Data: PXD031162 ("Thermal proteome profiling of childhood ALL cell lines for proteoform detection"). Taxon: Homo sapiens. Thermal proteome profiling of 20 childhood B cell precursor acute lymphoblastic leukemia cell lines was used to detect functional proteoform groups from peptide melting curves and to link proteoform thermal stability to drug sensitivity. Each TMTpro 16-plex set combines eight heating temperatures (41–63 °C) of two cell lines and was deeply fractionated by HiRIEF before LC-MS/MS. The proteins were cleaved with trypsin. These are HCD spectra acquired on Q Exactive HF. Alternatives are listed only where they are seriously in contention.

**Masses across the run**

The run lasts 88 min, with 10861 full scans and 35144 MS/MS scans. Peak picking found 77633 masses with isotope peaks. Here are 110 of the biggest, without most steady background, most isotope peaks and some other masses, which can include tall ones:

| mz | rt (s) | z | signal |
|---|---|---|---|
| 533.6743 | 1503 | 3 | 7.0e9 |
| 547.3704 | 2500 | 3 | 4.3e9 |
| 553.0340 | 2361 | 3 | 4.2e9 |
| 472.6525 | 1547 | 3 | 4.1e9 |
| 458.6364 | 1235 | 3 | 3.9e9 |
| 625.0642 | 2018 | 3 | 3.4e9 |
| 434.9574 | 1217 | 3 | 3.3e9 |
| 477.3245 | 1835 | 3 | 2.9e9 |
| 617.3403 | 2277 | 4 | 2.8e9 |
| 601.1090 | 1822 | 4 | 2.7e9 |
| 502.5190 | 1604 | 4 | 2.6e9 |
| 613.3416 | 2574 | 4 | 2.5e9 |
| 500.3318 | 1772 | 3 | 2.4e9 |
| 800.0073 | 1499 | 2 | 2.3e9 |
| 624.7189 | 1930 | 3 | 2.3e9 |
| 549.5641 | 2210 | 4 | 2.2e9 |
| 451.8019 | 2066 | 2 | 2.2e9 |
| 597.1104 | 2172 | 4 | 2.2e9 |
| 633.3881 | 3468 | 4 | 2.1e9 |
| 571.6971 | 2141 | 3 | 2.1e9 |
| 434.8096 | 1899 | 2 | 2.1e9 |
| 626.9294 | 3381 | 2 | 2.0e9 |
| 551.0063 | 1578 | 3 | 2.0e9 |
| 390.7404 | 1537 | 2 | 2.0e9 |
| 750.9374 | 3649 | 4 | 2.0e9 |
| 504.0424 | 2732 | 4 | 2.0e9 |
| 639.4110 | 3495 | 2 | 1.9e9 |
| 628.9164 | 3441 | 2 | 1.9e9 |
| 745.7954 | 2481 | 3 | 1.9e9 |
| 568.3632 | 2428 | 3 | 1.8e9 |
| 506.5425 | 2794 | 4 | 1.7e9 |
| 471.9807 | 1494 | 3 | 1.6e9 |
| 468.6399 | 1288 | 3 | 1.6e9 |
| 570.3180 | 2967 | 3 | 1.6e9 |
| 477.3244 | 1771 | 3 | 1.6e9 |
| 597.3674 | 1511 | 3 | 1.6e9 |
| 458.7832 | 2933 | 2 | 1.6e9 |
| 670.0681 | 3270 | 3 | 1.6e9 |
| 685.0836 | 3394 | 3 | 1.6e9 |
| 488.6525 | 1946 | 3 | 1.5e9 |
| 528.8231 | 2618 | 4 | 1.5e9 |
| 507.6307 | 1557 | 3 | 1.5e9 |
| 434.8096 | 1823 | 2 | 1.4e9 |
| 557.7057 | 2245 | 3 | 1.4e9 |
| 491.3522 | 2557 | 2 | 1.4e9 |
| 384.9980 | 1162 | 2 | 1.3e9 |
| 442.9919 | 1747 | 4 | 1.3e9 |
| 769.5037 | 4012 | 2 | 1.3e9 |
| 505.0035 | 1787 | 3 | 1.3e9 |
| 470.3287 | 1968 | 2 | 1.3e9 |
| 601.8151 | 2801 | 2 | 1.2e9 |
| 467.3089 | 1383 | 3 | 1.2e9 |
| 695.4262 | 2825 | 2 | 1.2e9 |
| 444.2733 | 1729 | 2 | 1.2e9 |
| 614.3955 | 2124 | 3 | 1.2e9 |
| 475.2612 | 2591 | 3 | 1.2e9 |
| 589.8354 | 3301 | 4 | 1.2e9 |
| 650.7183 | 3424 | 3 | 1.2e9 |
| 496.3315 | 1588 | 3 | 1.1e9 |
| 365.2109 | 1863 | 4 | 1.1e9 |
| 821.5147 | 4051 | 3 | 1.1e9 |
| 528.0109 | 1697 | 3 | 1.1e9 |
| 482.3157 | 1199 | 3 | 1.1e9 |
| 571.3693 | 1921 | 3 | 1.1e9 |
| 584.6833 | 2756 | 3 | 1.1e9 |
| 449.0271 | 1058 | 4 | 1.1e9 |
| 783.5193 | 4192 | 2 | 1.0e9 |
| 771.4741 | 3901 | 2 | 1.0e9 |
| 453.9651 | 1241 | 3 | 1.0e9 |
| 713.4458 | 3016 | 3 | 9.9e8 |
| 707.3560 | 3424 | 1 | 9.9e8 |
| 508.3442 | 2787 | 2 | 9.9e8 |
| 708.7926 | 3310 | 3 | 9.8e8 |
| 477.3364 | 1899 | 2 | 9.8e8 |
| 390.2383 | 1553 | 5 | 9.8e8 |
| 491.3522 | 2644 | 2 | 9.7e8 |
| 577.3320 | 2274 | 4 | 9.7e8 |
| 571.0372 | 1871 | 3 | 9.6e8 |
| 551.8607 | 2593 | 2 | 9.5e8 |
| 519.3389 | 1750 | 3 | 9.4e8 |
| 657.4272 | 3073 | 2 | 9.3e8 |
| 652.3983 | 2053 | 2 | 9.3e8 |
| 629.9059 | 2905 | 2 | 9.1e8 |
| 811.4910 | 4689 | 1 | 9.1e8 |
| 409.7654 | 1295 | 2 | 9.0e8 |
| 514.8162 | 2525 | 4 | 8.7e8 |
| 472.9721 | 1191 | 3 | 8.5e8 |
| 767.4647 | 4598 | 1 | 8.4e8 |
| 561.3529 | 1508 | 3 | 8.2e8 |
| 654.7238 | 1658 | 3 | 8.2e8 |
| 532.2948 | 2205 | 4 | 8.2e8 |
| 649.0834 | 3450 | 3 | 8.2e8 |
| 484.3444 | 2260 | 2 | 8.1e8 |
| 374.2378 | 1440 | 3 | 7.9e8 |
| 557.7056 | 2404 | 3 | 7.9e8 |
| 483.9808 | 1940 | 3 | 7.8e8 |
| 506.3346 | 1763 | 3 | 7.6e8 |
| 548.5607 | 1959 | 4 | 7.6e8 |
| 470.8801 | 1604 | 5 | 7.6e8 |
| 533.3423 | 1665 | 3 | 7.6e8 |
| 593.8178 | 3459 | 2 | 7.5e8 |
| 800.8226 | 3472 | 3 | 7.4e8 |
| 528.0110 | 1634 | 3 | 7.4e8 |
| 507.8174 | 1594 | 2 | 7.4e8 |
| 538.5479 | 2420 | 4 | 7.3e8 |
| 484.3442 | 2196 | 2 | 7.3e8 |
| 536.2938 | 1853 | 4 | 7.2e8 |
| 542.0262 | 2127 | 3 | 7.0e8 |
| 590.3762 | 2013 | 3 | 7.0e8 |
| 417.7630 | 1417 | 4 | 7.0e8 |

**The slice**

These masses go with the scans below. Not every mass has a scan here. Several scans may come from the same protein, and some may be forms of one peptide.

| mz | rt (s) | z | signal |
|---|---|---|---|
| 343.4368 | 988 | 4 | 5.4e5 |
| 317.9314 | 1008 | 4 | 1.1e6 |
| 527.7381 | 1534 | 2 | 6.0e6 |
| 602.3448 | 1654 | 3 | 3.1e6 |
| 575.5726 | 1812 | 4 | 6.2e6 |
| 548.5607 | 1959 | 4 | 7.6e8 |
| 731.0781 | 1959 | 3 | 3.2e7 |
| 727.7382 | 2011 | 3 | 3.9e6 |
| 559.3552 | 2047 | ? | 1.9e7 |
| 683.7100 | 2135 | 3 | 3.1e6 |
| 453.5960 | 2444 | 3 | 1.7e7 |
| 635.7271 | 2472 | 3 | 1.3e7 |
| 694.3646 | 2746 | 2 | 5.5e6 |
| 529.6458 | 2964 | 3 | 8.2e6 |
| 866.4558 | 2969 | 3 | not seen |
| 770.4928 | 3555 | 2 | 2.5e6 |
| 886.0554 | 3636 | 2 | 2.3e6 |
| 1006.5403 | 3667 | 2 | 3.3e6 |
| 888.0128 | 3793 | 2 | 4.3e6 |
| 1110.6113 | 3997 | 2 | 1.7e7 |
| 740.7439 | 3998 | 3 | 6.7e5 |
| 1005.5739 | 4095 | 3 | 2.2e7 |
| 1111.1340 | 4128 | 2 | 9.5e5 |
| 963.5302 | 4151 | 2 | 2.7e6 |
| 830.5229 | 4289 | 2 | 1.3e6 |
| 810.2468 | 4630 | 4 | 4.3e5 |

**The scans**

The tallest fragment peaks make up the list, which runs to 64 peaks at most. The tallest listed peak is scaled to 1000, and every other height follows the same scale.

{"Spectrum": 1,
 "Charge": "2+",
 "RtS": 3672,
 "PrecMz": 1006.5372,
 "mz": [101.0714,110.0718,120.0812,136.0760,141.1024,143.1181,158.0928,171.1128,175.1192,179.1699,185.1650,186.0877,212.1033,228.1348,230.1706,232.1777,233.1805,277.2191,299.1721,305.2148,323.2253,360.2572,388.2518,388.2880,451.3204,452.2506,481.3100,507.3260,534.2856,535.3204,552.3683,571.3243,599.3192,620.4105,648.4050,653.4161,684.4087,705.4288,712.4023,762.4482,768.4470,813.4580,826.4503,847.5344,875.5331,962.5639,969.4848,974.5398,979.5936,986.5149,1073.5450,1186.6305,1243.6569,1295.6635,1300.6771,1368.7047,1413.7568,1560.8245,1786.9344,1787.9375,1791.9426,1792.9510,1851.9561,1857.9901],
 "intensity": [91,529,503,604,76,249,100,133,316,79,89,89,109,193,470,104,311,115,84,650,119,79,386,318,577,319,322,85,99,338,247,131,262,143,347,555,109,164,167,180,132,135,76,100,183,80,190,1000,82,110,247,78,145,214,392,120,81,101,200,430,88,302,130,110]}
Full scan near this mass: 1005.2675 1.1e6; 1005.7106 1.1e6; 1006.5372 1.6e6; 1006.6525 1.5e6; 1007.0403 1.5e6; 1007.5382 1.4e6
Peaks accounted for:
- 451.3204: y1 +K[TMTpro]
- 552.3683: y2 +T
- 653.4161: y3 +T
- 768.4470: y4 +D
- 986.5149: y5 +W[Dioxidation]
- 1073.5450: y6 +S
- 1186.6305: y7 +L
- 1243.6569: y8 +G
- 1300.6771: y9 +G
- 1413.7568: y10 +I
- 1560.8245: y11 +F
- 452.2506: b1 +[TMTpro]-M[Oxidation]
- 599.3192: b2 +F
- 712.4023: b3 +I
- 826.4503: b5 +GG
- 969.4848: y5-NH3
- 535.3204: b2-CH4SO
- 648.4050: b3-CH4SO
- 705.4288: b4-CH4SO
- 762.4482: b5-CH4SO
- 875.5331: b6-CH4SO
- 962.5639: b7-CH4SO
- 1295.6635: b9-CH4SO
- 571.3243: a2
- 684.4087: a3
- 974.5398: prec-CH4SO(2+)
- 228.1348: int IGG
- 120.0812: immonium F
- 305.2148: cleaved tag
First choice: [TMTpro]-M[Oxidation]FIGGLSW[Dioxidation]DTTK[TMTpro]
Confidence: fairly high
Other contenders: none

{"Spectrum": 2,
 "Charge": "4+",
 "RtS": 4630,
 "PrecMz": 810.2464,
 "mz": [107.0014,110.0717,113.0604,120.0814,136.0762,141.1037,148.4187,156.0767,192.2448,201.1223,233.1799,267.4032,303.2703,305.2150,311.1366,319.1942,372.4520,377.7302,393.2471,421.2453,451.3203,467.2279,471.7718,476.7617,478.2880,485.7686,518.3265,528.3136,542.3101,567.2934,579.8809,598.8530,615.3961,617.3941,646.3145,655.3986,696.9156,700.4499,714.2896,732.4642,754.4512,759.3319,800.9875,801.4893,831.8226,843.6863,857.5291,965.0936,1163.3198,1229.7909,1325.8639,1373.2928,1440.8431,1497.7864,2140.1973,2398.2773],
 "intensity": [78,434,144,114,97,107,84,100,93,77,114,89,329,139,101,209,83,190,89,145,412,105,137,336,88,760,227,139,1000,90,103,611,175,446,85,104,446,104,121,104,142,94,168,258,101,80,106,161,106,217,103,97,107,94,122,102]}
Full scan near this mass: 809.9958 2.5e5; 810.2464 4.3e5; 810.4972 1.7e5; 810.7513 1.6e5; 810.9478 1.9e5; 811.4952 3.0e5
Peaks accounted for:
- 451.3203: y1 +K[TMTpro]
- 579.8809: y4(2+) +QFK[TMTpro]
- 1229.7909: y5 +A
- 615.3961: y5(2+)
- 700.4499: y7(2+) +AV
- 800.9875: y9(2+) +SN
- 857.5291: y10(2+) +L
- 518.3265: b2 +[TMTpro]-NV
- 617.3941: b3 +V
- 754.4512: b4 +H
- 377.7302: b4(2+)
- 421.2453: b5(2+) +S
- 485.7686: b6(2+) +E
- 542.3101: b7(2+) +I
- 598.8530: b8(2+) +I
- 655.3986: b9(2+) +I
- 476.7617: b6-H2O(2+)
- 696.9156: b10-H2O(2+)
- 201.1223: int LS
- 467.2279: int HSEI
- 110.0717: immonium H
- 120.0814: immonium F
- 305.2150: cleaved tag
- 801.4893: y9(2+) 13C
First choice: [TMTpro]-NVVHSEIIITLLSNAVAQFK[TMTpro]K[TMTpro] selected as M+1
Confidence: high
Other contenders: none

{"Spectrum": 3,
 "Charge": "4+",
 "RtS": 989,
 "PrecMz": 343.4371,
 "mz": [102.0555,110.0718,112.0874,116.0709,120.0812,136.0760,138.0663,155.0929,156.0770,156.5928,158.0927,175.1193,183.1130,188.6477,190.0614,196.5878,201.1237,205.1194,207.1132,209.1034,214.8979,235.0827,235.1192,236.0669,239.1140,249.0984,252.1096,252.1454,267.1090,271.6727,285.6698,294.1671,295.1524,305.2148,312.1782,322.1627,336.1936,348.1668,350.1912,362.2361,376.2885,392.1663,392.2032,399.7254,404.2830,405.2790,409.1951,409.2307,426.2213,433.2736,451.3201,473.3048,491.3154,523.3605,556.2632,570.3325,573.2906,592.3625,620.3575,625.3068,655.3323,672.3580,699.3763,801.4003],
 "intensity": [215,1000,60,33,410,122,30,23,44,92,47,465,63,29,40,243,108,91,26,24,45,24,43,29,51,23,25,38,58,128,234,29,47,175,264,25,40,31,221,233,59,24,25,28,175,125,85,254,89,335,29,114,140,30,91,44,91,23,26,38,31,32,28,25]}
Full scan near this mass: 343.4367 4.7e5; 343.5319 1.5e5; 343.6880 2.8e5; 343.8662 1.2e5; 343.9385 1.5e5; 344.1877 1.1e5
Peaks accounted for:
- 175.1193: y1 +R
- 312.1782: y2 +H
- 156.5928: y2(2+)
- 426.2213: y3 +N
- 573.2906: y4 +F
- 672.3580: y5 +V
- 801.4003: y6 +E
- 362.2361: b1 +[TMTpro]-G
- 433.2736: b2 +A
- 570.3325: b3 +H
- 285.6698: b3(2+)
- 699.3763: b4 +E
- 350.1912: b4(2+)
- 399.7254: b5(2+) +V
- 158.0927: y1-NH3
- 294.1671: y2-H2O
- 295.1524: y2-NH3
- 409.1951: y3-NH3
- 556.2632: y4-NH3
- 655.3323: y5-NH3
- 392.2032: y6-H2O(2+)
- 405.2790: a2
- 209.1034: int AH
- 239.1140: int HE-CO
- 249.0984: int HE-H2O
- 252.1096: int NH
- 267.1090: int HE
- 102.0555: immonium E
- 110.0718: immonium H
- 112.0874: immonium R-NH3
- 120.0812: immonium F
- 305.2148: cleaved tag
First choice: [TMTpro]-GAHEVFNHR
Confidence: high
Other contenders: none

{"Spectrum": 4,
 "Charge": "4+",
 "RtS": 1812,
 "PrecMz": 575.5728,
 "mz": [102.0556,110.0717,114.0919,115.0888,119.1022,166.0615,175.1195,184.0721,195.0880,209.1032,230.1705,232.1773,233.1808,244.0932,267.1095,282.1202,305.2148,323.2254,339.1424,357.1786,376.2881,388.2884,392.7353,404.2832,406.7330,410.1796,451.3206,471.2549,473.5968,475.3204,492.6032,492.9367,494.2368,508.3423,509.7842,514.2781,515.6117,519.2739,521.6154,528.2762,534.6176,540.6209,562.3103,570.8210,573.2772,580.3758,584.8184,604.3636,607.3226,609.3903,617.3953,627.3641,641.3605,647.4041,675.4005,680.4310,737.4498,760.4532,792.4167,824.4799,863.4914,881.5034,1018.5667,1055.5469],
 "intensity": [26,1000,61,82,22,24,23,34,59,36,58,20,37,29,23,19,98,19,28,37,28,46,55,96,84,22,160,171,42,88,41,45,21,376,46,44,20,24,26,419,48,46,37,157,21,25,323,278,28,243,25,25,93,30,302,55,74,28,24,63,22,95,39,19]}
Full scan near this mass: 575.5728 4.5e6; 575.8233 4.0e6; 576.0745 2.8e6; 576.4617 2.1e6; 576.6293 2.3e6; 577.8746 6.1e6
Peaks accounted for:
- 451.3206: y1 +K[TMTpro]
- 508.3423: y2 +G
- 609.3903: y3 +T
- 680.4310: y4 +A
- 737.4498: y5 +G
- 824.4799: y6 +S
- 881.5034: y7 +G
- 1018.5667: y8 +H
- 509.7842: y8(2+)
- 404.2832: b1 +[TMTpro]-V
- 475.3204: b2 +A
- 604.3636: b3 +E
- 675.4005: b4 +A
- 406.7330: b5(2+) +H
- 471.2549: b6(2+) +E
- 1055.5469: b7 +N
- 528.2762: b7(2+)
- 584.8184: b8(2+) +I
- 641.3605: b9(2+) +I
- 473.5968: b10(3+) +H
- 492.6032: b11(3+) +G
- 521.6154: b12(3+) +S
- 540.6209: b13(3+) +G
- 863.4914: y7-H2O
- 519.2739: b7-H2O(2+)
- 376.2881: a1
- 647.4041: a4
- 195.0880: int HG
- 209.1032: int AH
- 244.0932: int EN
- 267.1095: int HE
- 282.1202: int HGS
- 339.1424: int HGSG
- 357.1786: int ENI
- 494.2368: int HENI
- 102.0556: immonium E
- 110.0717: immonium H
- 305.2148: cleaved tag
- 492.9367: b11(3+) 13C
First choice: [TMTpro]-VAEAHENIIHGSGATGK[TMTpro]
Confidence: high
Other contenders: none

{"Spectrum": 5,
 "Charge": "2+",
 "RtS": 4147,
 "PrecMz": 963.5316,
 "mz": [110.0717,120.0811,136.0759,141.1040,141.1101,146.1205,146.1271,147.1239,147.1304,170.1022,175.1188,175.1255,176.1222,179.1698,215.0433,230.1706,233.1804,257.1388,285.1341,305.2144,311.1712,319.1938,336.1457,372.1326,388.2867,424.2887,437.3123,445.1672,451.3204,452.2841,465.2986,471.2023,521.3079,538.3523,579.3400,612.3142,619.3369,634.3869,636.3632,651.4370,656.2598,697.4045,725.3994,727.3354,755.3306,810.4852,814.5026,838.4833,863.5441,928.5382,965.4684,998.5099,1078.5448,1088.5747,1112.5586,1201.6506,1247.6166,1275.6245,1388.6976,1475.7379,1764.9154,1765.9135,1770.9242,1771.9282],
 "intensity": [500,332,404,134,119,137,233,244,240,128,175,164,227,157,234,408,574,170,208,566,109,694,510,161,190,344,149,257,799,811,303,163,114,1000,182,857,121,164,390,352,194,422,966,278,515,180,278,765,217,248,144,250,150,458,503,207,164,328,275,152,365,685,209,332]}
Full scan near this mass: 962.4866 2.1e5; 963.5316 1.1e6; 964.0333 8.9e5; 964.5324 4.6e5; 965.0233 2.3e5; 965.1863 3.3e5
Peaks accounted for:
- 451.3204: y1 +K[TMTpro]
- 538.3523: y2 +S
- 651.4370: y3 +L
- 814.5026: y4 +Y
- 928.5382: y5 +N
- 1088.5747: y6 +C[Carbamidomethyl]
- 1201.6506: y7 +I
- 452.2841: b1 +[TMTpro]-F
- 612.3142: b2 +C[Carbamidomethyl]
- 725.3994: b3 +L
- 838.4833: b4 +I
- 998.5099: b5 +C[Carbamidomethyl]
- 1112.5586: b6 +N
- 1275.6245: b7 +Y
- 1388.6976: b8 +L
- 1475.7379: b9 +S
- 424.2887: a1
- 697.4045: a3
- 810.4852: a4
- 120.0811: immonium F
- 136.0759: immonium Y
- 305.2144: cleaved tag
First choice: [TMTpro]-FC[Carbamidomethyl]LIC[Carbamidomethyl]NYLSK[TMTpro]
Confidence: high
Other contenders: none

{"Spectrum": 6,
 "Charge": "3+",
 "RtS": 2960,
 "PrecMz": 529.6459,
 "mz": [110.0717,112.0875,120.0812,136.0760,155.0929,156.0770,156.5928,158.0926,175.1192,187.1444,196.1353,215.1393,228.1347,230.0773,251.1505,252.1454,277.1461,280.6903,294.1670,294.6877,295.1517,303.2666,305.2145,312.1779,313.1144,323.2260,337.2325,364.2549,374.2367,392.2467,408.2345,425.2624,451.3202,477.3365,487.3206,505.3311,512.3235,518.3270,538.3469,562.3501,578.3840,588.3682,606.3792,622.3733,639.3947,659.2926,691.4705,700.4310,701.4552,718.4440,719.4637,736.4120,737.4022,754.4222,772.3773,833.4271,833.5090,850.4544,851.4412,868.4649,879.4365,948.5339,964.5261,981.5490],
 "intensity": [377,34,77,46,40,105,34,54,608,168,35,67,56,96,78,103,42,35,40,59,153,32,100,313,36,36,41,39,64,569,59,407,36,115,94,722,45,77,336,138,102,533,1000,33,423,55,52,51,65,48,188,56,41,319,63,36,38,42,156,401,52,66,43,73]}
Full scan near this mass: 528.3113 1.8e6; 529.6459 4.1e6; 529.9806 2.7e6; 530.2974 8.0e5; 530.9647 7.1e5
Peaks accounted for:
- 175.1192: y1 +R
- 312.1779: y2 +H
- 156.5928: y2(2+)
- 425.2624: y3 +L
- 538.3469: y4 +L
- 639.3947: y5 +T
- 754.4222: y6 +D
- 868.4649: y7 +N
- 981.5490: y8 +L
- 392.2467: b1 +[TMTpro]-S
- 505.3311: b2 +L
- 606.3792: b3 +T
- 719.4637: b4 +L
- 833.5090: b5 +N
- 948.5339: b6 +D
- 158.0926: y1-NH3
- 294.1670: y2-H2O
- 295.1517: y2-NH3
- 408.2345: y3-NH3
- 622.3733: y5-NH3
- 736.4120: y6-H2O
- 737.4022: y6-NH3
- 850.4544: y7-H2O
- 851.4412: y7-NH3
- 964.5261: y8-NH3
- 487.3206: b2-H2O
- 588.3682: b3-H2O
- 701.4552: b4-H2O
- 364.2549: a1
- 477.3365: a2
- 578.3840: a3
- 691.4705: a4
- 187.1444: int LT-CO
- 215.1393: int LT
- 228.1347: int LN
- 230.0773: int ND
- 251.1505: int LH
- 110.0717: immonium H
- 112.0875: immonium R-NH3
- 305.2145: cleaved tag
First choice: [TMTpro]-SLTLNDTLLHR
Confidence: high
Other contenders: none

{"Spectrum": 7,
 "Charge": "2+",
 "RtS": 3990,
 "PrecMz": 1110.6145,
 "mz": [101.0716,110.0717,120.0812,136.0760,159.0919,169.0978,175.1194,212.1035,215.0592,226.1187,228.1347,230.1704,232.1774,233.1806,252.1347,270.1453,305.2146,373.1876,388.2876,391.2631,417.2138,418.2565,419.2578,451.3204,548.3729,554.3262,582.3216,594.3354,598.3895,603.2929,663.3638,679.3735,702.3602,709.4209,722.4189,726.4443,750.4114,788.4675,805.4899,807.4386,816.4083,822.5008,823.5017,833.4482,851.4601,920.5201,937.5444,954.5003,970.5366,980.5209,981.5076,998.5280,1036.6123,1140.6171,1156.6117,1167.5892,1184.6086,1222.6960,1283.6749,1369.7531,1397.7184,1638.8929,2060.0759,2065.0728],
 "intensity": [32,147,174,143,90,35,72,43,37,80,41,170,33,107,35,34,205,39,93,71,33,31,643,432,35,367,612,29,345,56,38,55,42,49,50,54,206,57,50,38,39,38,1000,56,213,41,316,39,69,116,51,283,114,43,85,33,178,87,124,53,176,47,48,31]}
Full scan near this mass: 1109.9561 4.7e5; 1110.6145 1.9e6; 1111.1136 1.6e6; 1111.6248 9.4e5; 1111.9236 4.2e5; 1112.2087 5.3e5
Peaks accounted for:
- 451.3204: y1 +K[TMTpro]
- 598.3895: y2 +F
- 726.4443: y3 +Q
- 823.5017: y4 +P
- 937.5444: y5 +N
- 1036.6123: y6 +V
- 1222.6960: y7 +W
- 1369.7531: y8 +F
- 1638.8929: y11 +PAT
- 419.2578: b1 +[TMTpro]-N
- 582.3216: b2 +Y
- 679.3735: b3 +P
- 750.4114: b4 +A
- 851.4601: b5 +T
- 998.5280: b6 +F
- 1184.6086: b7 +W
- 1283.6749: b8 +V
- 1397.7184: b9 +N
- 709.4209: y3-NH3
- 805.4899: y4-H2O
- 920.5201: y5-NH3
- 833.4482: b5-H2O
- 980.5209: b6-H2O
- 981.5076: b6-NH3
- 1167.5892: b7-NH3
- 391.2631: a1
- 554.3262: a2
- 722.4189: a4
- 970.5366: a6
- 1156.6117: a7
- 169.0978: int PA
- 212.1035: int NP
- 226.1187: int PQ
- 252.1347: int PAT-H2O
- 270.1453: int PAT
- 373.1876: int PQF
- 417.2138: int PATF
- 603.2929: int PATFW
- 702.3602: int PATFWV
- 101.0716: immonium Q
- 120.0812: immonium F
- 136.0760: immonium Y
- 159.0919: immonium W
- 305.2146: cleaved tag
First choice: [TMTpro]-NYPATFWVNPQFK[TMTpro]
Confidence: high
Other contenders: none

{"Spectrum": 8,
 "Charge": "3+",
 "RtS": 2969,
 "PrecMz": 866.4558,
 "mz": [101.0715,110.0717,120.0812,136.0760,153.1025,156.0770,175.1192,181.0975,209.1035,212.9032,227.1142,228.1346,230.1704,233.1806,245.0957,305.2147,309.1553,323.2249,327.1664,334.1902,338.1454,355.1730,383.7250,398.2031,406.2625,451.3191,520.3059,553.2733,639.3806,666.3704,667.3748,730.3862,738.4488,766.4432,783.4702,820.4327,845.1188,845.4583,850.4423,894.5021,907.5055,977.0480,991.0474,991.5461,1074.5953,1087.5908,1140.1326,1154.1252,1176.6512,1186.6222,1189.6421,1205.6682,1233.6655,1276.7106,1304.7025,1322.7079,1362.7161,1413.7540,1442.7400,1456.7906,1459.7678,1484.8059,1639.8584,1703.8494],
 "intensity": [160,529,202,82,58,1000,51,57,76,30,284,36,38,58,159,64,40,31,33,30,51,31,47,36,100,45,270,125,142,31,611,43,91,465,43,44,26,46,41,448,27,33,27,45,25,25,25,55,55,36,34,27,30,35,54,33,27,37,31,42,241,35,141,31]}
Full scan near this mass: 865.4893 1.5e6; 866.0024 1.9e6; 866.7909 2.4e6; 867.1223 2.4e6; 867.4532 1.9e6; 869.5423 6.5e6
Peaks accounted for:
- 156.0770: y1 +H
- 227.1142: y2 +A
- 355.1730: y3 +Q
- 553.2733: y5 +PT
- 850.4423: y8 +PSL
- 1176.6512: y11 +GLR
- 1362.7161: y13 +GE
- 1459.7678: y14 +P
- 730.3862: y14(2+)
- 1703.8494: y16 +PM[Oxidation]
- 406.2625: b1 +[TMTpro]-T
- 520.3059: b2 +N
- 667.3748: b3 +F
- 766.4432: b4 +V
- 894.5021: b5 +Q
- 991.5461: b6 +P
- 209.1035: y2-H2O
- 338.1454: y3-NH3
- 1442.7400: y14-NH3
- 1639.8584: y16-CH4SO
- 1074.5953: b7-CH4SO
- 639.3806: a3
- 738.4488: a4
- 845.1188: prec-CH4SO(3+)
- 228.1346: int VQ
- 245.0957: int PM[Oxidation]
- 309.1553: int PTQ-H2O
- 327.1664: int PTQ
- 398.2031: int PTQA
- 101.0715: immonium Q
- 110.0717: immonium H
- 120.0812: immonium F
- 305.2147: cleaved tag
- 845.4583: prec-CH4SO(3+) 13C
First choice: [TMTpro]-TNFVQPM[Oxidation]PGEGLRPSLPTQAH
Confidence: high
Other contenders: none

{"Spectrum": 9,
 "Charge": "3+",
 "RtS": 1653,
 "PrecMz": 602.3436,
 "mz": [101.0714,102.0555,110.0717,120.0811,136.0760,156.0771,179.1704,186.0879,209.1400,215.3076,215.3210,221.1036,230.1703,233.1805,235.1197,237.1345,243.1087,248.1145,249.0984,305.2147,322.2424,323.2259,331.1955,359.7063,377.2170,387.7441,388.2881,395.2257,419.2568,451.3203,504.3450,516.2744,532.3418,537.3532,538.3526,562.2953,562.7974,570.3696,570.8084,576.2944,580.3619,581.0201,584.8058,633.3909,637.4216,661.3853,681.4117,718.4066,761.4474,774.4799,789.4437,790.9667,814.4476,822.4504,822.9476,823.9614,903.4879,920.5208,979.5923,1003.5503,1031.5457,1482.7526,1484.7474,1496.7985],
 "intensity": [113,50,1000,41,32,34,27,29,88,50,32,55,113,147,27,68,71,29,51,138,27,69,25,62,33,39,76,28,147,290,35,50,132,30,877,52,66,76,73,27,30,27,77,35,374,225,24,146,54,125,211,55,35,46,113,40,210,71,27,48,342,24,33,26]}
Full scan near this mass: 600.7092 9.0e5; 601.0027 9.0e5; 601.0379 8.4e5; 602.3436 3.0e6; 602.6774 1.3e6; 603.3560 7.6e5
Peaks accounted for:
- 451.3203: y1 +K[TMTpro]
- 538.3526: y2 +S
- 637.4216: y3 +V
- 774.4799: y4 +H
- 387.7441: y4(2+)
- 419.2568: b1 +[TMTpro]-N
- 532.3418: b2 +L
- 661.3853: b3 +E
- 718.4066: b4 +G
- 789.4437: b5 +A
- 903.4879: b6 +N
- 1031.5457: b7 +Q
- 584.8058: b8(2+) +H
- 576.2944: b8-NH3(2+)
- 504.3450: a2
- 633.3909: a3
- 761.4474: a5
- 1003.5503: a7
- 186.0879: int AN
- 209.1400: int HV-CO
- 237.1345: int HV
- 243.1087: int NQ
- 101.0714: immonium Q
- 102.0555: immonium E
- 110.0717: immonium H
- 305.2147: cleaved tag
First choice: [TMTpro]-NLEGANQHVSK[TMTpro]
Confidence: high
Other contenders: none

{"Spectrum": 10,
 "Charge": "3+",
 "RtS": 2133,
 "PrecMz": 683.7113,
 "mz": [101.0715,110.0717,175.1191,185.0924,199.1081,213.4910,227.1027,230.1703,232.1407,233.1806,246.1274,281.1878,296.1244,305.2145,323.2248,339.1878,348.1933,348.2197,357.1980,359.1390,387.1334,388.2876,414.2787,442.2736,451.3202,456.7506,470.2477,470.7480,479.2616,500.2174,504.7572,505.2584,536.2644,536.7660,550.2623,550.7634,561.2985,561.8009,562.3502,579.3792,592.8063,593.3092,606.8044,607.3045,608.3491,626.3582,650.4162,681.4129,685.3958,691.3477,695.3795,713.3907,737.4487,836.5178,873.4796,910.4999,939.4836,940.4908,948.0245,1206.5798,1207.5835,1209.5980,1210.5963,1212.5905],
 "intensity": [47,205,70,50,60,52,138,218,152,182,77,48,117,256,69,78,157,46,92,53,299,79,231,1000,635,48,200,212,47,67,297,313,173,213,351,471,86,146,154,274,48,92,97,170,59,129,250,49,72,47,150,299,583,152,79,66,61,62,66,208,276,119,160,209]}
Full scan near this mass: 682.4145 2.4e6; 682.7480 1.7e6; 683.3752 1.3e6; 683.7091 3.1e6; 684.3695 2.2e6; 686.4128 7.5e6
Peaks accounted for:
- 451.3202: y1 +K[TMTpro]
- 579.3792: y2 +Q
- 650.4162: y3 +A
- 737.4487: y4 +S
- 836.5178: y5 +V
- 442.2736: b1 +[TMTpro]-H
- 626.3582: b3 +PS
- 713.3907: b4 +S
- 357.1980: b4(2+)
- 939.4836: b6 +PE
- 470.2477: b6(2+)
- 550.2623: b7(2+) +C[Carbamidomethyl]
- 1212.5905: b8 +L
- 606.8044: b8(2+)
- 562.3502: y2-NH3
- 608.3491: b3-H2O
- 695.3795: b4-H2O
- 348.1933: b4-H2O(2+)
- 414.2787: a1
- 685.3958: a4
- 185.0924: int PS
- 199.1081: int PE-CO
- 227.1027: int PE
- 387.1334: int PEC[Carbamidomethyl]
- 500.2174: int PEC[Carbamidomethyl]L
- 101.0715: immonium Q
- 110.0717: immonium H
- 305.2145: cleaved tag
- 470.7480: b6(2+) 13C
- 550.7634: b7(2+) 13C
- 607.3045: b8(2+) 13C
- 940.4908: b6 13C
First choice: [TMTpro]-HPSSPEC[Carbamidomethyl]LVSAQK[TMTpro] selected as M+1
Confidence: high
Other contenders: none

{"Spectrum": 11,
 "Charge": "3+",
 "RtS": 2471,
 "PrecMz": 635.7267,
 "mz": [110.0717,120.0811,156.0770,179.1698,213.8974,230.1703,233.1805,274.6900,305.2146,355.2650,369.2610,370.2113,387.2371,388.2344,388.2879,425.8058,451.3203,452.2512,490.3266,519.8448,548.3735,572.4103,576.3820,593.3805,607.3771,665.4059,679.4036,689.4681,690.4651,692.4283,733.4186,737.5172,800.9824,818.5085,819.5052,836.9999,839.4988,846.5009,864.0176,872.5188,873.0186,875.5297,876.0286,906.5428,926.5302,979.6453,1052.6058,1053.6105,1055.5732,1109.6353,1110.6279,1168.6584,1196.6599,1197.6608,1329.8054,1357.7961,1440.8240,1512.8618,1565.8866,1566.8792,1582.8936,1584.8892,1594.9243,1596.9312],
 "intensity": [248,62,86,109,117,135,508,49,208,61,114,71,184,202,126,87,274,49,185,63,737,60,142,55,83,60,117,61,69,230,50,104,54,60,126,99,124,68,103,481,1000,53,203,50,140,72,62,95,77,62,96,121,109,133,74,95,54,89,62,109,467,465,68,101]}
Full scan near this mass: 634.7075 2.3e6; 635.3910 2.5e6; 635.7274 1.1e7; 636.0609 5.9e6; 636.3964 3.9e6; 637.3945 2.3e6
Peaks accounted for:
- 451.3203: y1 +K[TMTpro]
- 548.3735: y2 +P
- 274.6900: y2(2+)
- 692.4283: y4 +GS
- 839.4988: y5 +F
- 926.5302: y6 +S
- 1055.5732: y7 +E
- 1168.6584: y8 +I
- 737.5172: b1 +[TMTpro]-K[TMTpro]
- 369.2610: b1(2+)
- 425.8058: b2(2+) +I
- 979.6453: b3 +E
- 490.3266: b3(2+)
- 607.3771: b5(2+) +SF
- 1357.7961: b7 +GS
- 679.4036: b7(2+)
- 1329.8054: a7
- 120.0811: immonium F
- 305.2146: cleaved tag
First choice: [TMTpro]-K[TMTpro]IESFGSPK[TMTpro]
Confidence: high
Other contenders: none

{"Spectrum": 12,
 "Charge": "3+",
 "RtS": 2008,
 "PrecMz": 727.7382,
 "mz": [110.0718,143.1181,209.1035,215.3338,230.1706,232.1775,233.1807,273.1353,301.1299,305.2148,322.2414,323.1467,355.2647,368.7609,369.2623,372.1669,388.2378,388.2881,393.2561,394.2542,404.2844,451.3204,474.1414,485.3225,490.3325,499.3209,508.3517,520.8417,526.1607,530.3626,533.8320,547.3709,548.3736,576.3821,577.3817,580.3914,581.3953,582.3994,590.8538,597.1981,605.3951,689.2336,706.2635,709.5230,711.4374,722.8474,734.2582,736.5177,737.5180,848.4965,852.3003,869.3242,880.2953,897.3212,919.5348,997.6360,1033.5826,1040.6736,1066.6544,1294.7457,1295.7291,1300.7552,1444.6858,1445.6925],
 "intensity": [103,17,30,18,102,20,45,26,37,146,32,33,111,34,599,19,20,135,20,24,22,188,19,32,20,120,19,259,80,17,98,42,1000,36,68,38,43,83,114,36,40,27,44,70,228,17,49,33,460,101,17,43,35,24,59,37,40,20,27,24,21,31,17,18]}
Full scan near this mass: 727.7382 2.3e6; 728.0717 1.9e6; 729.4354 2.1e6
Peaks accounted for:
- 451.3204: y1 +K[TMTpro]
- 548.3736: y2 +P
- 711.4374: y3 +Y
- 848.4965: y4 +H
- 919.5348: y5 +A
- 1033.5826: y6 +N
- 1444.6858: y9 +PYC[Trioxidation]
- 722.8474: y9(2+)
- 737.5180: b1 +[TMTpro]-K[TMTpro]
- 369.2623: b1(2+)
- 997.6360: b3 +PY
- 499.3209: b3(2+)
- 530.3626: y2-H2O
- 709.5230: a1
- 209.1035: int AH
- 273.1353: int HY-CO
- 301.1299: int HY
- 323.1467: int NAH
- 372.1669: int AHY
- 474.1414: int C[Trioxidation]NAH
- 526.1607: int PYC[Trioxidation]N
- 597.1981: int PYC[Trioxidation]NA
- 734.2582: int PYC[Trioxidation]NAH
- 110.0718: immonium H
- 305.2148: cleaved tag
- 1445.6925: y9 13C
First choice: [TMTpro]-K[TMTpro]PYC[Trioxidation]NAHYPK[TMTpro]
Confidence: fairly high
Other contenders: none

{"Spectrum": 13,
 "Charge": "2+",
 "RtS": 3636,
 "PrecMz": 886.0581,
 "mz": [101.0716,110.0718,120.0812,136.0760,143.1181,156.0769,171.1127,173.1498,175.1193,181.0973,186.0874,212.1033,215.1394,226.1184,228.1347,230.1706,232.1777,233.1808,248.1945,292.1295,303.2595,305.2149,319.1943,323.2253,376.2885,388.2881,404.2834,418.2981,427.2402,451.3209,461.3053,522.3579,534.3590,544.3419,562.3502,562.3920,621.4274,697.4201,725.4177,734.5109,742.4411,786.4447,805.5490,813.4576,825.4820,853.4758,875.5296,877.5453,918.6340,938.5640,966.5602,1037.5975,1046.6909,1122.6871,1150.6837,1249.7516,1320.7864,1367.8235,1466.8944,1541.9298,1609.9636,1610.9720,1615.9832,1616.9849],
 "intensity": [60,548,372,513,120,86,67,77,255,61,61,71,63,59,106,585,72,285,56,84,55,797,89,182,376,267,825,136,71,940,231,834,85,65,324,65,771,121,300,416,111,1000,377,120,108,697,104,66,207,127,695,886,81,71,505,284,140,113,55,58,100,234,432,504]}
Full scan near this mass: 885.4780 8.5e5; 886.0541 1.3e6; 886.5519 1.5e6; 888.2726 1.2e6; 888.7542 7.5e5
Peaks accounted for:
- 451.3209: y1 +K[TMTpro]
- 522.3579: y2 +A
- 621.4274: y3 +V
- 734.5109: y4 +I
- 805.5490: y5 +A
- 918.6340: y6 +L
- 1046.6909: y7 +Q
- 1367.8235: y10 +GTY
- 404.2834: b1 +[TMTpro]-V
- 461.3053: b2 +G
- 562.3502: b3 +T
- 725.4177: b4 +Y
- 853.4758: b5 +Q
- 966.5602: b6 +L
- 1037.5975: b7 +A
- 1150.6837: b8 +I
- 1249.7516: b9 +V
- 1320.7864: b10 +A
- 544.3419: b3-H2O
- 376.2885: a1
- 534.3590: a3
- 697.4201: a4
- 825.4820: a5
- 938.5640: a6
- 1122.6871: a8
- 877.5453: prec-NH3(2+)
- 143.1181: int VA-CO
- 171.1127: int VA
- 292.1295: int YQ
- 101.0716: immonium Q
- 136.0760: immonium Y
- 305.2149: cleaved tag
First choice: [TMTpro]-VGTYQLAIVAK[TMTpro]
Confidence: high
Other contenders: none

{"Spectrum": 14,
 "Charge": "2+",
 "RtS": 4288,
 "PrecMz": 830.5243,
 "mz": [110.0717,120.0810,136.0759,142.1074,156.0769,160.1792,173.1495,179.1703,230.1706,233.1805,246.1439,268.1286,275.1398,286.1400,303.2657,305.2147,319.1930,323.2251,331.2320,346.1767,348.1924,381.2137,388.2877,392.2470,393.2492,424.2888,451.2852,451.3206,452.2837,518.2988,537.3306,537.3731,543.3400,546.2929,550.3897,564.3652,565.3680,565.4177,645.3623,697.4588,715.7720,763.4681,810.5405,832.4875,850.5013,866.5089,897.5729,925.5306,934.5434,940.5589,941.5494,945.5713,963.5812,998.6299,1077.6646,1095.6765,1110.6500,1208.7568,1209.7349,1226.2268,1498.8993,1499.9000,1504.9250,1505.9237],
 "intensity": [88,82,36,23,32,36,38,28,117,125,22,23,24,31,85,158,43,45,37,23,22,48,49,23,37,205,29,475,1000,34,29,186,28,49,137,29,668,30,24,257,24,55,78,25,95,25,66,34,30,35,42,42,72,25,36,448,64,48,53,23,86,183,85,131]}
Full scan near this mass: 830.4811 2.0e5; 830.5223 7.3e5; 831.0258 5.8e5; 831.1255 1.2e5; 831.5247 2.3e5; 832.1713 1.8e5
Peaks accounted for:
- 451.3206: y1 +K[TMTpro]
- 550.3897: y2 +V
- 697.4588: y3 +F
- 810.5405: y4 +I
- 897.5729: y5 +S
- 998.6299: y6 +T
- 1095.6765: y7 +P
- 1208.7568: y8 +I
- 452.2837: b1 +[TMTpro]-F
- 565.3680: b2 +I
- 763.4681: b4 +PT
- 850.5013: b5 +S
- 963.5812: b6 +I
- 1110.6500: b7 +F
- 1077.6646: y7-H2O
- 832.4875: b5-H2O
- 945.5713: b6-H2O
- 424.2888: a1
- 537.3731: a2
- 268.1286: int PTS-H2O
- 286.1400: int PTS
- 348.1924: int SIF
- 546.2929: int PTSIF
- 645.3623: int PTSIFV
- 120.0810: immonium F
- 305.2147: cleaved tag
First choice: [TMTpro]-FIPTSIFVK[TMTpro]
Confidence: high
Other contenders: none

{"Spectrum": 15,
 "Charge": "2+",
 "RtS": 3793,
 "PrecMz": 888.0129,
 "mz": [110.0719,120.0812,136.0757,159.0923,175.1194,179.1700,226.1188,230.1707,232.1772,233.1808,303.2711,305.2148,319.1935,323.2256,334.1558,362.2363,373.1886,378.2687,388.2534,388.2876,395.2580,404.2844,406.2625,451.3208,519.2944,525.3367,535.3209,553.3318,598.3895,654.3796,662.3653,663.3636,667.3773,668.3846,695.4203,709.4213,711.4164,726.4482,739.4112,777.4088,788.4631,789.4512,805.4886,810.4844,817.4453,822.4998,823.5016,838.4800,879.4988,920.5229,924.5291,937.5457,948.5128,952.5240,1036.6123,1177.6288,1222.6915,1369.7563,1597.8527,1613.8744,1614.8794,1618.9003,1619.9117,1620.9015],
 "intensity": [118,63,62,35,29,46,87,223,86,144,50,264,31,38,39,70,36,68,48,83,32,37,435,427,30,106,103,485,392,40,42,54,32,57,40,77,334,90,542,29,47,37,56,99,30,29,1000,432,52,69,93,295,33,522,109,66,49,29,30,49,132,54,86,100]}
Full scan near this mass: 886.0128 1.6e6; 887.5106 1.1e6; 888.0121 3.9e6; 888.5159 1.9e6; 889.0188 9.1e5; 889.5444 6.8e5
Against scan 7, the neutral mass is about 445.20 Da lighter. Recurring here: that scan's y1, y2, y3, y4, y5, y6, y7 and y8. Shifted by that mass: that scan's b5 to 406.2625 (b1 here), b6 to 553.3318 (b2 here), b7 to 739.4112 (b3 here), b8 to 838.4800 (b4 here), b9 to 952.5240 (b5 here).
Peaks accounted for:
- 451.3208: y1 +K[TMTpro]
- 598.3895: y2 +F
- 726.4482: y3 +Q
- 823.5016: y4 +P
- 937.5457: y5 +N
- 1036.6123: y6 +V
- 1222.6915: y7 +W
- 1369.7563: y8 +F
- 406.2625: b1 +[TMTpro]-T
- 553.3318: b2 +F
- 739.4112: b3 +W
- 838.4800: b4 +V
- 952.5240: b5 +N
- 1177.6288: b7 +PQ
- 709.4213: y3-NH3
- 805.4886: y4-H2O
- 920.5229: y5-NH3
- 535.3209: b2-H2O
- 378.2687: a1
- 525.3367: a2
- 711.4164: a3
- 810.4844: a4
- 924.5291: a5
- 879.4988: prec-NH3(2+)
- 226.1188: int PQ
- 334.1558: int FW
- 373.1886: int PQF
- 120.0812: immonium F
- 159.0923: immonium W
- 305.2148: cleaved tag
First choice: [TMTpro]-TFWVNPQFK[TMTpro]
Confidence: high
Other contenders: none

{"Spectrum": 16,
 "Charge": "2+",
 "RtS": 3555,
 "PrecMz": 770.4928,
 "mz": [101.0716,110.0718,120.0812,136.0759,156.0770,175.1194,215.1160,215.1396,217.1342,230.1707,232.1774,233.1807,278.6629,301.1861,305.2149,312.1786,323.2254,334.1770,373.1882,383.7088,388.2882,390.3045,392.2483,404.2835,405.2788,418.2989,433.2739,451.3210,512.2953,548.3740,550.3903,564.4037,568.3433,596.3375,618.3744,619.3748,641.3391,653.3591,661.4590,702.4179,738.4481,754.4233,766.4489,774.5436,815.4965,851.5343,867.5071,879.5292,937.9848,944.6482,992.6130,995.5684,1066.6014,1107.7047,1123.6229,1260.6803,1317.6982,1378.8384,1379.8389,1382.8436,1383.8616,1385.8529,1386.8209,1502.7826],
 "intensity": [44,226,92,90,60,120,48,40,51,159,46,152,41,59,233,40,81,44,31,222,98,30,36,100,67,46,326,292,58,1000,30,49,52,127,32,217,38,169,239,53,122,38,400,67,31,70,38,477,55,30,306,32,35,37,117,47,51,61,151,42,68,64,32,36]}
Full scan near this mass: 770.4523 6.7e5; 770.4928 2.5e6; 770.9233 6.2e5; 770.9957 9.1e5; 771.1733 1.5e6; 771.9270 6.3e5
Peaks accounted for:
- 451.3210: y1 +K[TMTpro]
- 548.3740: y2 +P
- 661.4590: y3 +L
- 774.5436: y4 +I
- 944.6482: y6 +GL
- 1107.7047: y7 +Y
- 433.2739: b1 +[TMTpro]-Q
- 596.3375: b2 +Y
- 653.3591: b3 +G
- 766.4489: b4 +L
- 879.5292: b5 +I
- 992.6130: b6 +L
- 405.2788: a1
- 568.3433: a2
- 738.4481: a4
- 851.5343: a5
- 334.1770: int YGL
- 101.0716: immonium Q
- 136.0759: immonium Y
- 305.2149: cleaved tag
First choice: [TMTpro]-QYGLILPK[TMTpro]
Confidence: high
Other contenders: none

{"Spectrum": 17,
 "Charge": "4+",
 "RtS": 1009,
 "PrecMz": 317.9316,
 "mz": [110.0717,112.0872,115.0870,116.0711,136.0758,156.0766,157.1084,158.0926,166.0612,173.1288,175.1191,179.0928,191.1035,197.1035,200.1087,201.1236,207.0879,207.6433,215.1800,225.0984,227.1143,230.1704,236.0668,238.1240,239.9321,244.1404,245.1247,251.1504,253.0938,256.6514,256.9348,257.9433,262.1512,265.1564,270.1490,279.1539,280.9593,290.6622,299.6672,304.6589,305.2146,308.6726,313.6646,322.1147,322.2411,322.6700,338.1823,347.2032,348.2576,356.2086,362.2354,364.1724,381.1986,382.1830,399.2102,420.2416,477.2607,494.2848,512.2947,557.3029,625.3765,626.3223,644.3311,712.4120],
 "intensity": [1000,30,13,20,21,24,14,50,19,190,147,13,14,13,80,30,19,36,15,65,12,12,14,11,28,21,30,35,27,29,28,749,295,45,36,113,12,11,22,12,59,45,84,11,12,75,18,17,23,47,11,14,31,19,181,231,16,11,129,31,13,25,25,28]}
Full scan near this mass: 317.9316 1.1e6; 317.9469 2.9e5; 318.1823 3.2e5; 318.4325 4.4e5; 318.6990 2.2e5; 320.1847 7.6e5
Peaks accounted for:
- 175.1191: y1 +R
- 262.1512: y2 +S
- 399.2102: y3 +H
- 200.1087: y3(2+)
- 512.2947: y4 +L
- 256.6514: y4(2+)
- 625.3765: y5 +I
- 712.4120: y6 +S
- 420.2416: b1 +[TMTpro]-D
- 557.3029: b2 +H
- 279.1539: b2(2+)
- 644.3311: b3 +S
- 322.6700: b3(2+)
- 157.1084: y1-H2O
- 158.0926: y1-NH3
- 244.1404: y2-H2O
- 245.1247: y2-NH3
- 381.1986: y3-H2O
- 382.1830: y3-NH3
- 191.1035: y3-H2O(2+)
- 494.2848: y4-H2O
- 270.1490: b2-H2O(2+)
- 626.3223: b3-H2O
- 313.6646: b3-H2O(2+)
- 173.1288: int SI-CO
- 197.1035: int HS-CO
- 201.1236: int SI
- 207.0879: int HS-H2O
- 225.0984: int HS
- 251.1504: int LH
- 338.1823: int HSI
- 110.0717: immonium H
- 112.0872: immonium R-NH3
- 305.2146: cleaved tag
First choice: [TMTpro]-DHSILHSR
Confidence: high
Other contenders: none

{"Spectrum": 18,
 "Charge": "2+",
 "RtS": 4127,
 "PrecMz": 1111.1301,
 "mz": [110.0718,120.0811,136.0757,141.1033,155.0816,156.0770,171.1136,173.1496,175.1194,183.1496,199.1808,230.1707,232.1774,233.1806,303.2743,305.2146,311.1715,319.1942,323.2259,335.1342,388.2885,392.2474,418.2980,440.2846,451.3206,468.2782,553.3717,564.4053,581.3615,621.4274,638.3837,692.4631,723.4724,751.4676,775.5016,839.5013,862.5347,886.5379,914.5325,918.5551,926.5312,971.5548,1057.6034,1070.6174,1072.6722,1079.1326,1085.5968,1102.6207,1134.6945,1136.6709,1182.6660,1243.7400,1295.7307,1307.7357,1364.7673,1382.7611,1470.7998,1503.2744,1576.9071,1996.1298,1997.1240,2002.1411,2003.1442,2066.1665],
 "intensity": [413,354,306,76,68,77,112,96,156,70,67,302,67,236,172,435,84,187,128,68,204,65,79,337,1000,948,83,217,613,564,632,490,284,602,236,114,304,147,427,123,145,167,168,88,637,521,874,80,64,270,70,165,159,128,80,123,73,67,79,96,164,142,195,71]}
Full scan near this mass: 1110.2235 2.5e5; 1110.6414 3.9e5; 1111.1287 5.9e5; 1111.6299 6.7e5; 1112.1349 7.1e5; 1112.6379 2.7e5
Peaks accounted for:
- 451.3206: y1 +K[TMTpro]
- 564.4053: y2 +L
- 621.4274: y3 +G
- 692.4631: y4 +A
- 839.5013: y5 +M[Oxidation]
- 926.5312: y6 +S
- 1136.6709: y8 +PL
- 1307.7357: y10 +GN
- 1470.7998: y11 +Y
- 468.2782: b1 +[TMTpro]-Y
- 581.3615: b2 +L
- 638.3837: b3 +G
- 751.4676: b4 +L
- 914.5325: b5 +Y
- 971.5548: b6 +G
- 1085.5968: b7 +N
- 1295.7307: b9 +PL
- 1382.7611: b10 +S
- 775.5016: y5-CH4SO
- 862.5347: y6-CH4SO
- 1072.6722: y8-CH4SO
- 1243.7400: y10-CH4SO
- 1576.9071: y13-CH4SO
- 1364.7673: b10-H2O
- 440.2846: a1
- 553.3717: a2
- 723.4724: a4
- 886.5379: a5
- 1057.6034: a7
- 1079.1326: prec-CH4SO(2+)
- 1102.6207: prec-NH3(2+)
- 171.1136: int LG
- 335.1342: int YGN
- 136.0757: immonium Y
- 305.2146: cleaved tag
First choice: [TMTpro]-YLGLYGNPLSM[Oxidation]AGLK[TMTpro]
Confidence: high
Other contenders: none

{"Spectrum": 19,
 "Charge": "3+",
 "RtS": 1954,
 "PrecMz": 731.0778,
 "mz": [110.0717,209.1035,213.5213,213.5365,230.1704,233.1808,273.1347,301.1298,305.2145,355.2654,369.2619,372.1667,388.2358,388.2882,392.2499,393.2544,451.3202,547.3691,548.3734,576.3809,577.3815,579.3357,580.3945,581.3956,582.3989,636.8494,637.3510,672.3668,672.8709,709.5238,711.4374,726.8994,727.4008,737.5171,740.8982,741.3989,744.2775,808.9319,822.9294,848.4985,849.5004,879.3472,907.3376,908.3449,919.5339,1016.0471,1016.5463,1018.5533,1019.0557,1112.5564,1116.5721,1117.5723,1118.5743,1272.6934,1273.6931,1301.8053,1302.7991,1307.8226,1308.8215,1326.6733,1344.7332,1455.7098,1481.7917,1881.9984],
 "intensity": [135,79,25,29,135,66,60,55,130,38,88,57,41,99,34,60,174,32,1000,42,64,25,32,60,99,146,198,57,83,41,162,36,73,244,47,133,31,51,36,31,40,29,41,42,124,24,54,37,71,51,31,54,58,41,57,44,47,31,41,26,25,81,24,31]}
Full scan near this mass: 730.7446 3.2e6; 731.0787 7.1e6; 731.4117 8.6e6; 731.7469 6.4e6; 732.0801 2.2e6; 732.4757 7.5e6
Against scan 12, this peptide measures about 10.02 Da heavier. Recurring here: that scan's b1, b1(2+), y1, y2, y3, y4 and y5.
Peaks accounted for:
- 451.3202: y1 +K[TMTpro]
- 548.3734: y2 +P
- 711.4374: y3 +Y
- 848.4985: y4 +H
- 919.5339: y5 +A
- 737.5171: b1 +[TMTpro]-K[TMTpro]
- 369.2619: b1(2+)
- 579.3357: b4(2+) +PYC[Carbamidomethyl]
- 1272.6934: b5 +N[Deamidated]
- 636.8494: b5(2+)
- 672.3668: b6(2+) +A
- 740.8982: b7(2+) +H
- 709.5238: a1
- 209.1035: int AH
- 273.1347: int HY-CO
- 301.1298: int HY
- 372.1667: int AHY
- 744.2775: int PYC[Carbamidomethyl]N[Deamidated]AH
- 110.0717: immonium H
- 305.2145: cleaved tag
- 637.3510: b5(2+) 13C
- 672.8709: b6(2+) 13C
- 1273.6931: b5 13C
First choice: [TMTpro]-K[TMTpro]PYC[Carbamidomethyl]N[Deamidated]AHYPK[TMTpro]
Confidence: high
Other contenders: none

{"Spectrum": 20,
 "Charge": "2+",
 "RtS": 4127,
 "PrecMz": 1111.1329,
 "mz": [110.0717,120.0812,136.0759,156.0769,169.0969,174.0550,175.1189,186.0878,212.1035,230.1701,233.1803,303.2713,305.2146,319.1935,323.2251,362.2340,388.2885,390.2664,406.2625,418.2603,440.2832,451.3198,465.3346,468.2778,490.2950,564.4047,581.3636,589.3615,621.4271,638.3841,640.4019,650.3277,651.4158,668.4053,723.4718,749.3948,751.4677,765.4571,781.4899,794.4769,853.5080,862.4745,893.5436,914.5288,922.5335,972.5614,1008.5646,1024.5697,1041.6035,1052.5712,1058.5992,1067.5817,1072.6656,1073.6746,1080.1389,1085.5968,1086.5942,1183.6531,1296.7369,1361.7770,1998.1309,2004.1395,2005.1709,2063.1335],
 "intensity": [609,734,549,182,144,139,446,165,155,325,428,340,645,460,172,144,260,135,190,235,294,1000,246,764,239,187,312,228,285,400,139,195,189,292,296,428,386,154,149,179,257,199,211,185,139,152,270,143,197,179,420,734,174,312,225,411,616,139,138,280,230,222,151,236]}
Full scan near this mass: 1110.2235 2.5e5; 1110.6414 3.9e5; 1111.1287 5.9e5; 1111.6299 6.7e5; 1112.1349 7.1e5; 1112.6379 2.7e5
Same precursor as scan 18 and at about the same time. Recurring here: scan 18's b2, b3, b4, b5, b7, y1, y2 and y3.
Peaks accounted for:
- 451.3198: y1 +K[TMTpro]
- 564.4047: y2 +L
- 621.4271: y3 +G
- 468.2778: b1 +[TMTpro]-Y
- 581.3636: b2 +L
- 638.3841: b3 +G
- 751.4677: b4 +L
- 914.5288: b5 +Y
- 1085.5968: b7 +GN
- 1072.6656: y8-CH4SO
- 1067.5817: b7-H2O
- 440.2832: a1
- 723.4718: a4
- 136.0759: immonium Y
- 305.2146: cleaved tag
First choice: [TMTpro]-YLGLYGNPLSM[Oxidation]AGLK[TMTpro]
Confidence: high
Other contenders: none

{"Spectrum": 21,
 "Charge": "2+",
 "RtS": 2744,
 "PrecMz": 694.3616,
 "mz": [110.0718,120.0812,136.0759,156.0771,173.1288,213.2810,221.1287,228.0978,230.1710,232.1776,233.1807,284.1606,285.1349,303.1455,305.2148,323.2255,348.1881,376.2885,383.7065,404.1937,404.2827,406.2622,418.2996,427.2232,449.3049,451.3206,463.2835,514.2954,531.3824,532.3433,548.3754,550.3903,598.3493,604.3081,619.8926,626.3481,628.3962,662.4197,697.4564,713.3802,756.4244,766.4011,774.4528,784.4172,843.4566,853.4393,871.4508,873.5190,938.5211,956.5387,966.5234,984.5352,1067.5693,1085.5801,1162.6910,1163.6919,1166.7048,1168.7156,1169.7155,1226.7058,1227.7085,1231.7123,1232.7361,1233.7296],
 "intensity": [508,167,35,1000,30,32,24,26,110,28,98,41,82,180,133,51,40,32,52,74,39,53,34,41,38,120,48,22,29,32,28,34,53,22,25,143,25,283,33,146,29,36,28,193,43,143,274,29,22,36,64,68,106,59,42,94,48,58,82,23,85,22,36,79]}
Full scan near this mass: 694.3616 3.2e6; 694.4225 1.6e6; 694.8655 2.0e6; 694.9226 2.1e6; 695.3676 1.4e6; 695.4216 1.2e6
Peaks accounted for:
- 156.0771: y1 +H
- 303.1455: y2 +F
- 404.1937: y3 +T
- 604.3081: y5 +SI
- 406.2622: b1 +[TMTpro]-T
- 463.2835: b2 +G
- 626.3481: b3 +Y
- 713.3802: b4 +S
- 784.4172: b5 +A
- 871.4508: b6 +S
- 984.5352: b7 +I
- 1085.5801: b8 +T
- 285.1349: y2-H2O
- 766.4011: b5-H2O
- 853.4393: b6-H2O
- 966.5234: b7-H2O
- 1067.5693: b8-H2O
- 598.3493: a3
- 756.4244: a5
- 843.4566: a6
- 956.5387: a7
- 110.0718: immonium H
- 120.0812: immonium F
- 136.0759: immonium Y
- 305.2148: cleaved tag
First choice: [TMTpro]-TGYSASITFH
Confidence: high
Other contenders: none

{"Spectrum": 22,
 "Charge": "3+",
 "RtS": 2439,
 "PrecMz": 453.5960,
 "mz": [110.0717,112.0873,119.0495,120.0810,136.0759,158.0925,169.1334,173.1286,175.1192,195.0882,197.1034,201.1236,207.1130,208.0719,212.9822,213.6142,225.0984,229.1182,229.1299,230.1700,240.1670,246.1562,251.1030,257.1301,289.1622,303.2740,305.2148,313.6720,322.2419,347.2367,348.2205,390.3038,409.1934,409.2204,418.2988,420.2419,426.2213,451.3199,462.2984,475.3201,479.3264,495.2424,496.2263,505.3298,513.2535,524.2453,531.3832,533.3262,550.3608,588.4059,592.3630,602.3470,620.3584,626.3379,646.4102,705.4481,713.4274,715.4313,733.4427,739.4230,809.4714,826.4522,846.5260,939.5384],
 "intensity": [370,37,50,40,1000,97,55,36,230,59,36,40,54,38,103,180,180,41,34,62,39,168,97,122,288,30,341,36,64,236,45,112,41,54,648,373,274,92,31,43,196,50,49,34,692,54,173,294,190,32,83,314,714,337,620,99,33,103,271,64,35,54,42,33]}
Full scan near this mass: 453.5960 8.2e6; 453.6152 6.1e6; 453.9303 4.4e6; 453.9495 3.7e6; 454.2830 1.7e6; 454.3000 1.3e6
Peaks accounted for:
- 175.1192: y1 +R
- 289.1622: y3 +GG
- 426.2213: y4 +H
- 213.6142: y4(2+)
- 513.2535: y5 +S
- 257.1301: y5(2+)
- 626.3379: y6 +L
- 313.6720: y6(2+)
- 739.4230: y7 +L
- 826.4522: y8 +S
- 939.5384: y9 +L
- 420.2419: b1 +[TMTpro]-D
- 533.3262: b2 +L
- 620.3584: b3 +S
- 733.4427: b4 +L
- 846.5260: b5 +L
- 158.0925: y1-NH3
- 409.1934: y4-NH3
- 495.2424: y5-H2O
- 496.2263: y5-NH3
- 602.3470: b3-H2O
- 715.4313: b4-H2O
- 505.3298: a2
- 592.3630: a3
- 705.4481: a4
- 173.1286: int LS-CO
- 195.0882: int HG
- 197.1034: int SH-CO
- 201.1236: int LS
- 225.0984: int SH
- 110.0717: immonium H
- 112.0873: immonium R-NH3
- 305.2148: cleaved tag
First choice: [TMTpro]-DLSLLSHGGR
Confidence: high
Other contenders: none

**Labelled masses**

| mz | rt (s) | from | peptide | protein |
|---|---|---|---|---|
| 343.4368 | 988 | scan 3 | [TMTpro]-GAHEVFNHR | CRYZ |
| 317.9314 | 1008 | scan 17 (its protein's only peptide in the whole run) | [TMTpro]-DHSILHSR | ADPGK (rests on one peptide) |
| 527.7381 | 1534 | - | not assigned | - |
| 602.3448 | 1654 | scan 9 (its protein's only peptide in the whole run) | [TMTpro]-NLEGANQHVSK[TMTpro] | DDX42 (rests on one peptide) |
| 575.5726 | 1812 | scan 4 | [TMTpro]-VAEAHENIIHGSGATGK[TMTpro] | CRYZ |
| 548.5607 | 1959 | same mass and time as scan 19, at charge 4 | [TMTpro]-K[TMTpro]PYC[Carbamidomethyl]N[Deamidated]AHYPK[TMTpro] | LASP1 (or a close relative) |
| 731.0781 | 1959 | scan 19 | [TMTpro]-K[TMTpro]PYC[Carbamidomethyl]N[Deamidated]AHYPK[TMTpro] | LASP1 (or a close relative) |
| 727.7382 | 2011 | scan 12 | [TMTpro]-K[TMTpro]PYC[Trioxidation]NAHYPK[TMTpro] | LASP1 (or a close relative) |
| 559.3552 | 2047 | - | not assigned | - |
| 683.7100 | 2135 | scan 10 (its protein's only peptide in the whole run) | [TMTpro]-HPSSPEC[Carbamidomethyl]LVSAQK[TMTpro] selected as M+1 | NUMA1 (rests on one peptide) |
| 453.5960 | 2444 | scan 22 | [TMTpro]-DLSLLSHGGR | CRYZ |
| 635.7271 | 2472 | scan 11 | [TMTpro]-K[TMTpro]IESFGSPK[TMTpro] | RANBP2 |
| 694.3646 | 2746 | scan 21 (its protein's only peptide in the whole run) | [TMTpro]-TGYSASITFH | OSBPL11 (rests on one peptide) |
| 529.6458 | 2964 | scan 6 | [TMTpro]-SLTLNDTLLHR | CAPN1 |
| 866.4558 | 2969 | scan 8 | [TMTpro]-TNFVQPM[Oxidation]PGEGLRPSLPTQAH | RANBP2 |
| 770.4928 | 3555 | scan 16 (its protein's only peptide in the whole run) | [TMTpro]-QYGLILPK[TMTpro] | NSRP1 (rests on one peptide) |
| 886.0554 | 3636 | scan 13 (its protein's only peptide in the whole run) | [TMTpro]-VGTYQLAIVAK[TMTpro] | MRI1 (rests on one peptide) |
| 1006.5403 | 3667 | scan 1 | [TMTpro]-M[Oxidation]FIGGLSW[Dioxidation]DTTK[TMTpro] | HNRNPD |
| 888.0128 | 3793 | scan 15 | [TMTpro]-TFWVNPQFK[TMTpro] | CAPN1 |
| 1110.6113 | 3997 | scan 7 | [TMTpro]-NYPATFWVNPQFK[TMTpro] | CAPN1 |
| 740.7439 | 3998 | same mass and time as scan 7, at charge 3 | [TMTpro]-NYPATFWVNPQFK[TMTpro] | CAPN1 |
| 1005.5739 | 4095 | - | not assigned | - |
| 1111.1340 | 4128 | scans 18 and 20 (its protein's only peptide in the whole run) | [TMTpro]-YLGLYGNPLSM[Oxidation]AGLK[TMTpro] | LRRC14 (rests on one peptide) |
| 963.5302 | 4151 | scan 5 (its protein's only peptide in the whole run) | [TMTpro]-FC[Carbamidomethyl]LIC[Carbamidomethyl]NYLSK[TMTpro] | RFC5 (rests on one peptide) |
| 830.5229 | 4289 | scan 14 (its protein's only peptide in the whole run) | [TMTpro]-FIPTSIFVK[TMTpro] | TRAPPC11 (rests on one peptide) |
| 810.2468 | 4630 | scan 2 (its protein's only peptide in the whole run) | [TMTpro]-NVVHSEIIITLLSNAVAQFK[TMTpro]K[TMTpro] selected as M+1 | TRAPPC11 (rests on one peptide) |

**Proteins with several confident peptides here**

- Scans 2 and 14: 2 peptides of Trafficking protein particle complex subunit 11 (TRAPPC11, Q7Z392). These scans cover residues 425-445 and 1111-1119 of its 1133 residues.
- Scans 3, 4 and 22: 3 peptides of Quinone oxidoreductase (CRYZ, Q08257). These scans cover residues 193-201, 233-242 and 308-324 of its 329 residues.
- Scans 6, 7 and 15: 3 peptides of Calpain-1 catalytic subunit (CAPN1, P07384). These scans cover residues 123-133 and 386-398 of its 714 residues.
- Scans 8 and 11: 2 peptides of E3 SUMO-protein ligase RanBP2 (RANBP2, P49792). These scans cover residues 1004-1024 and 3201-3209 of its 3224 residues.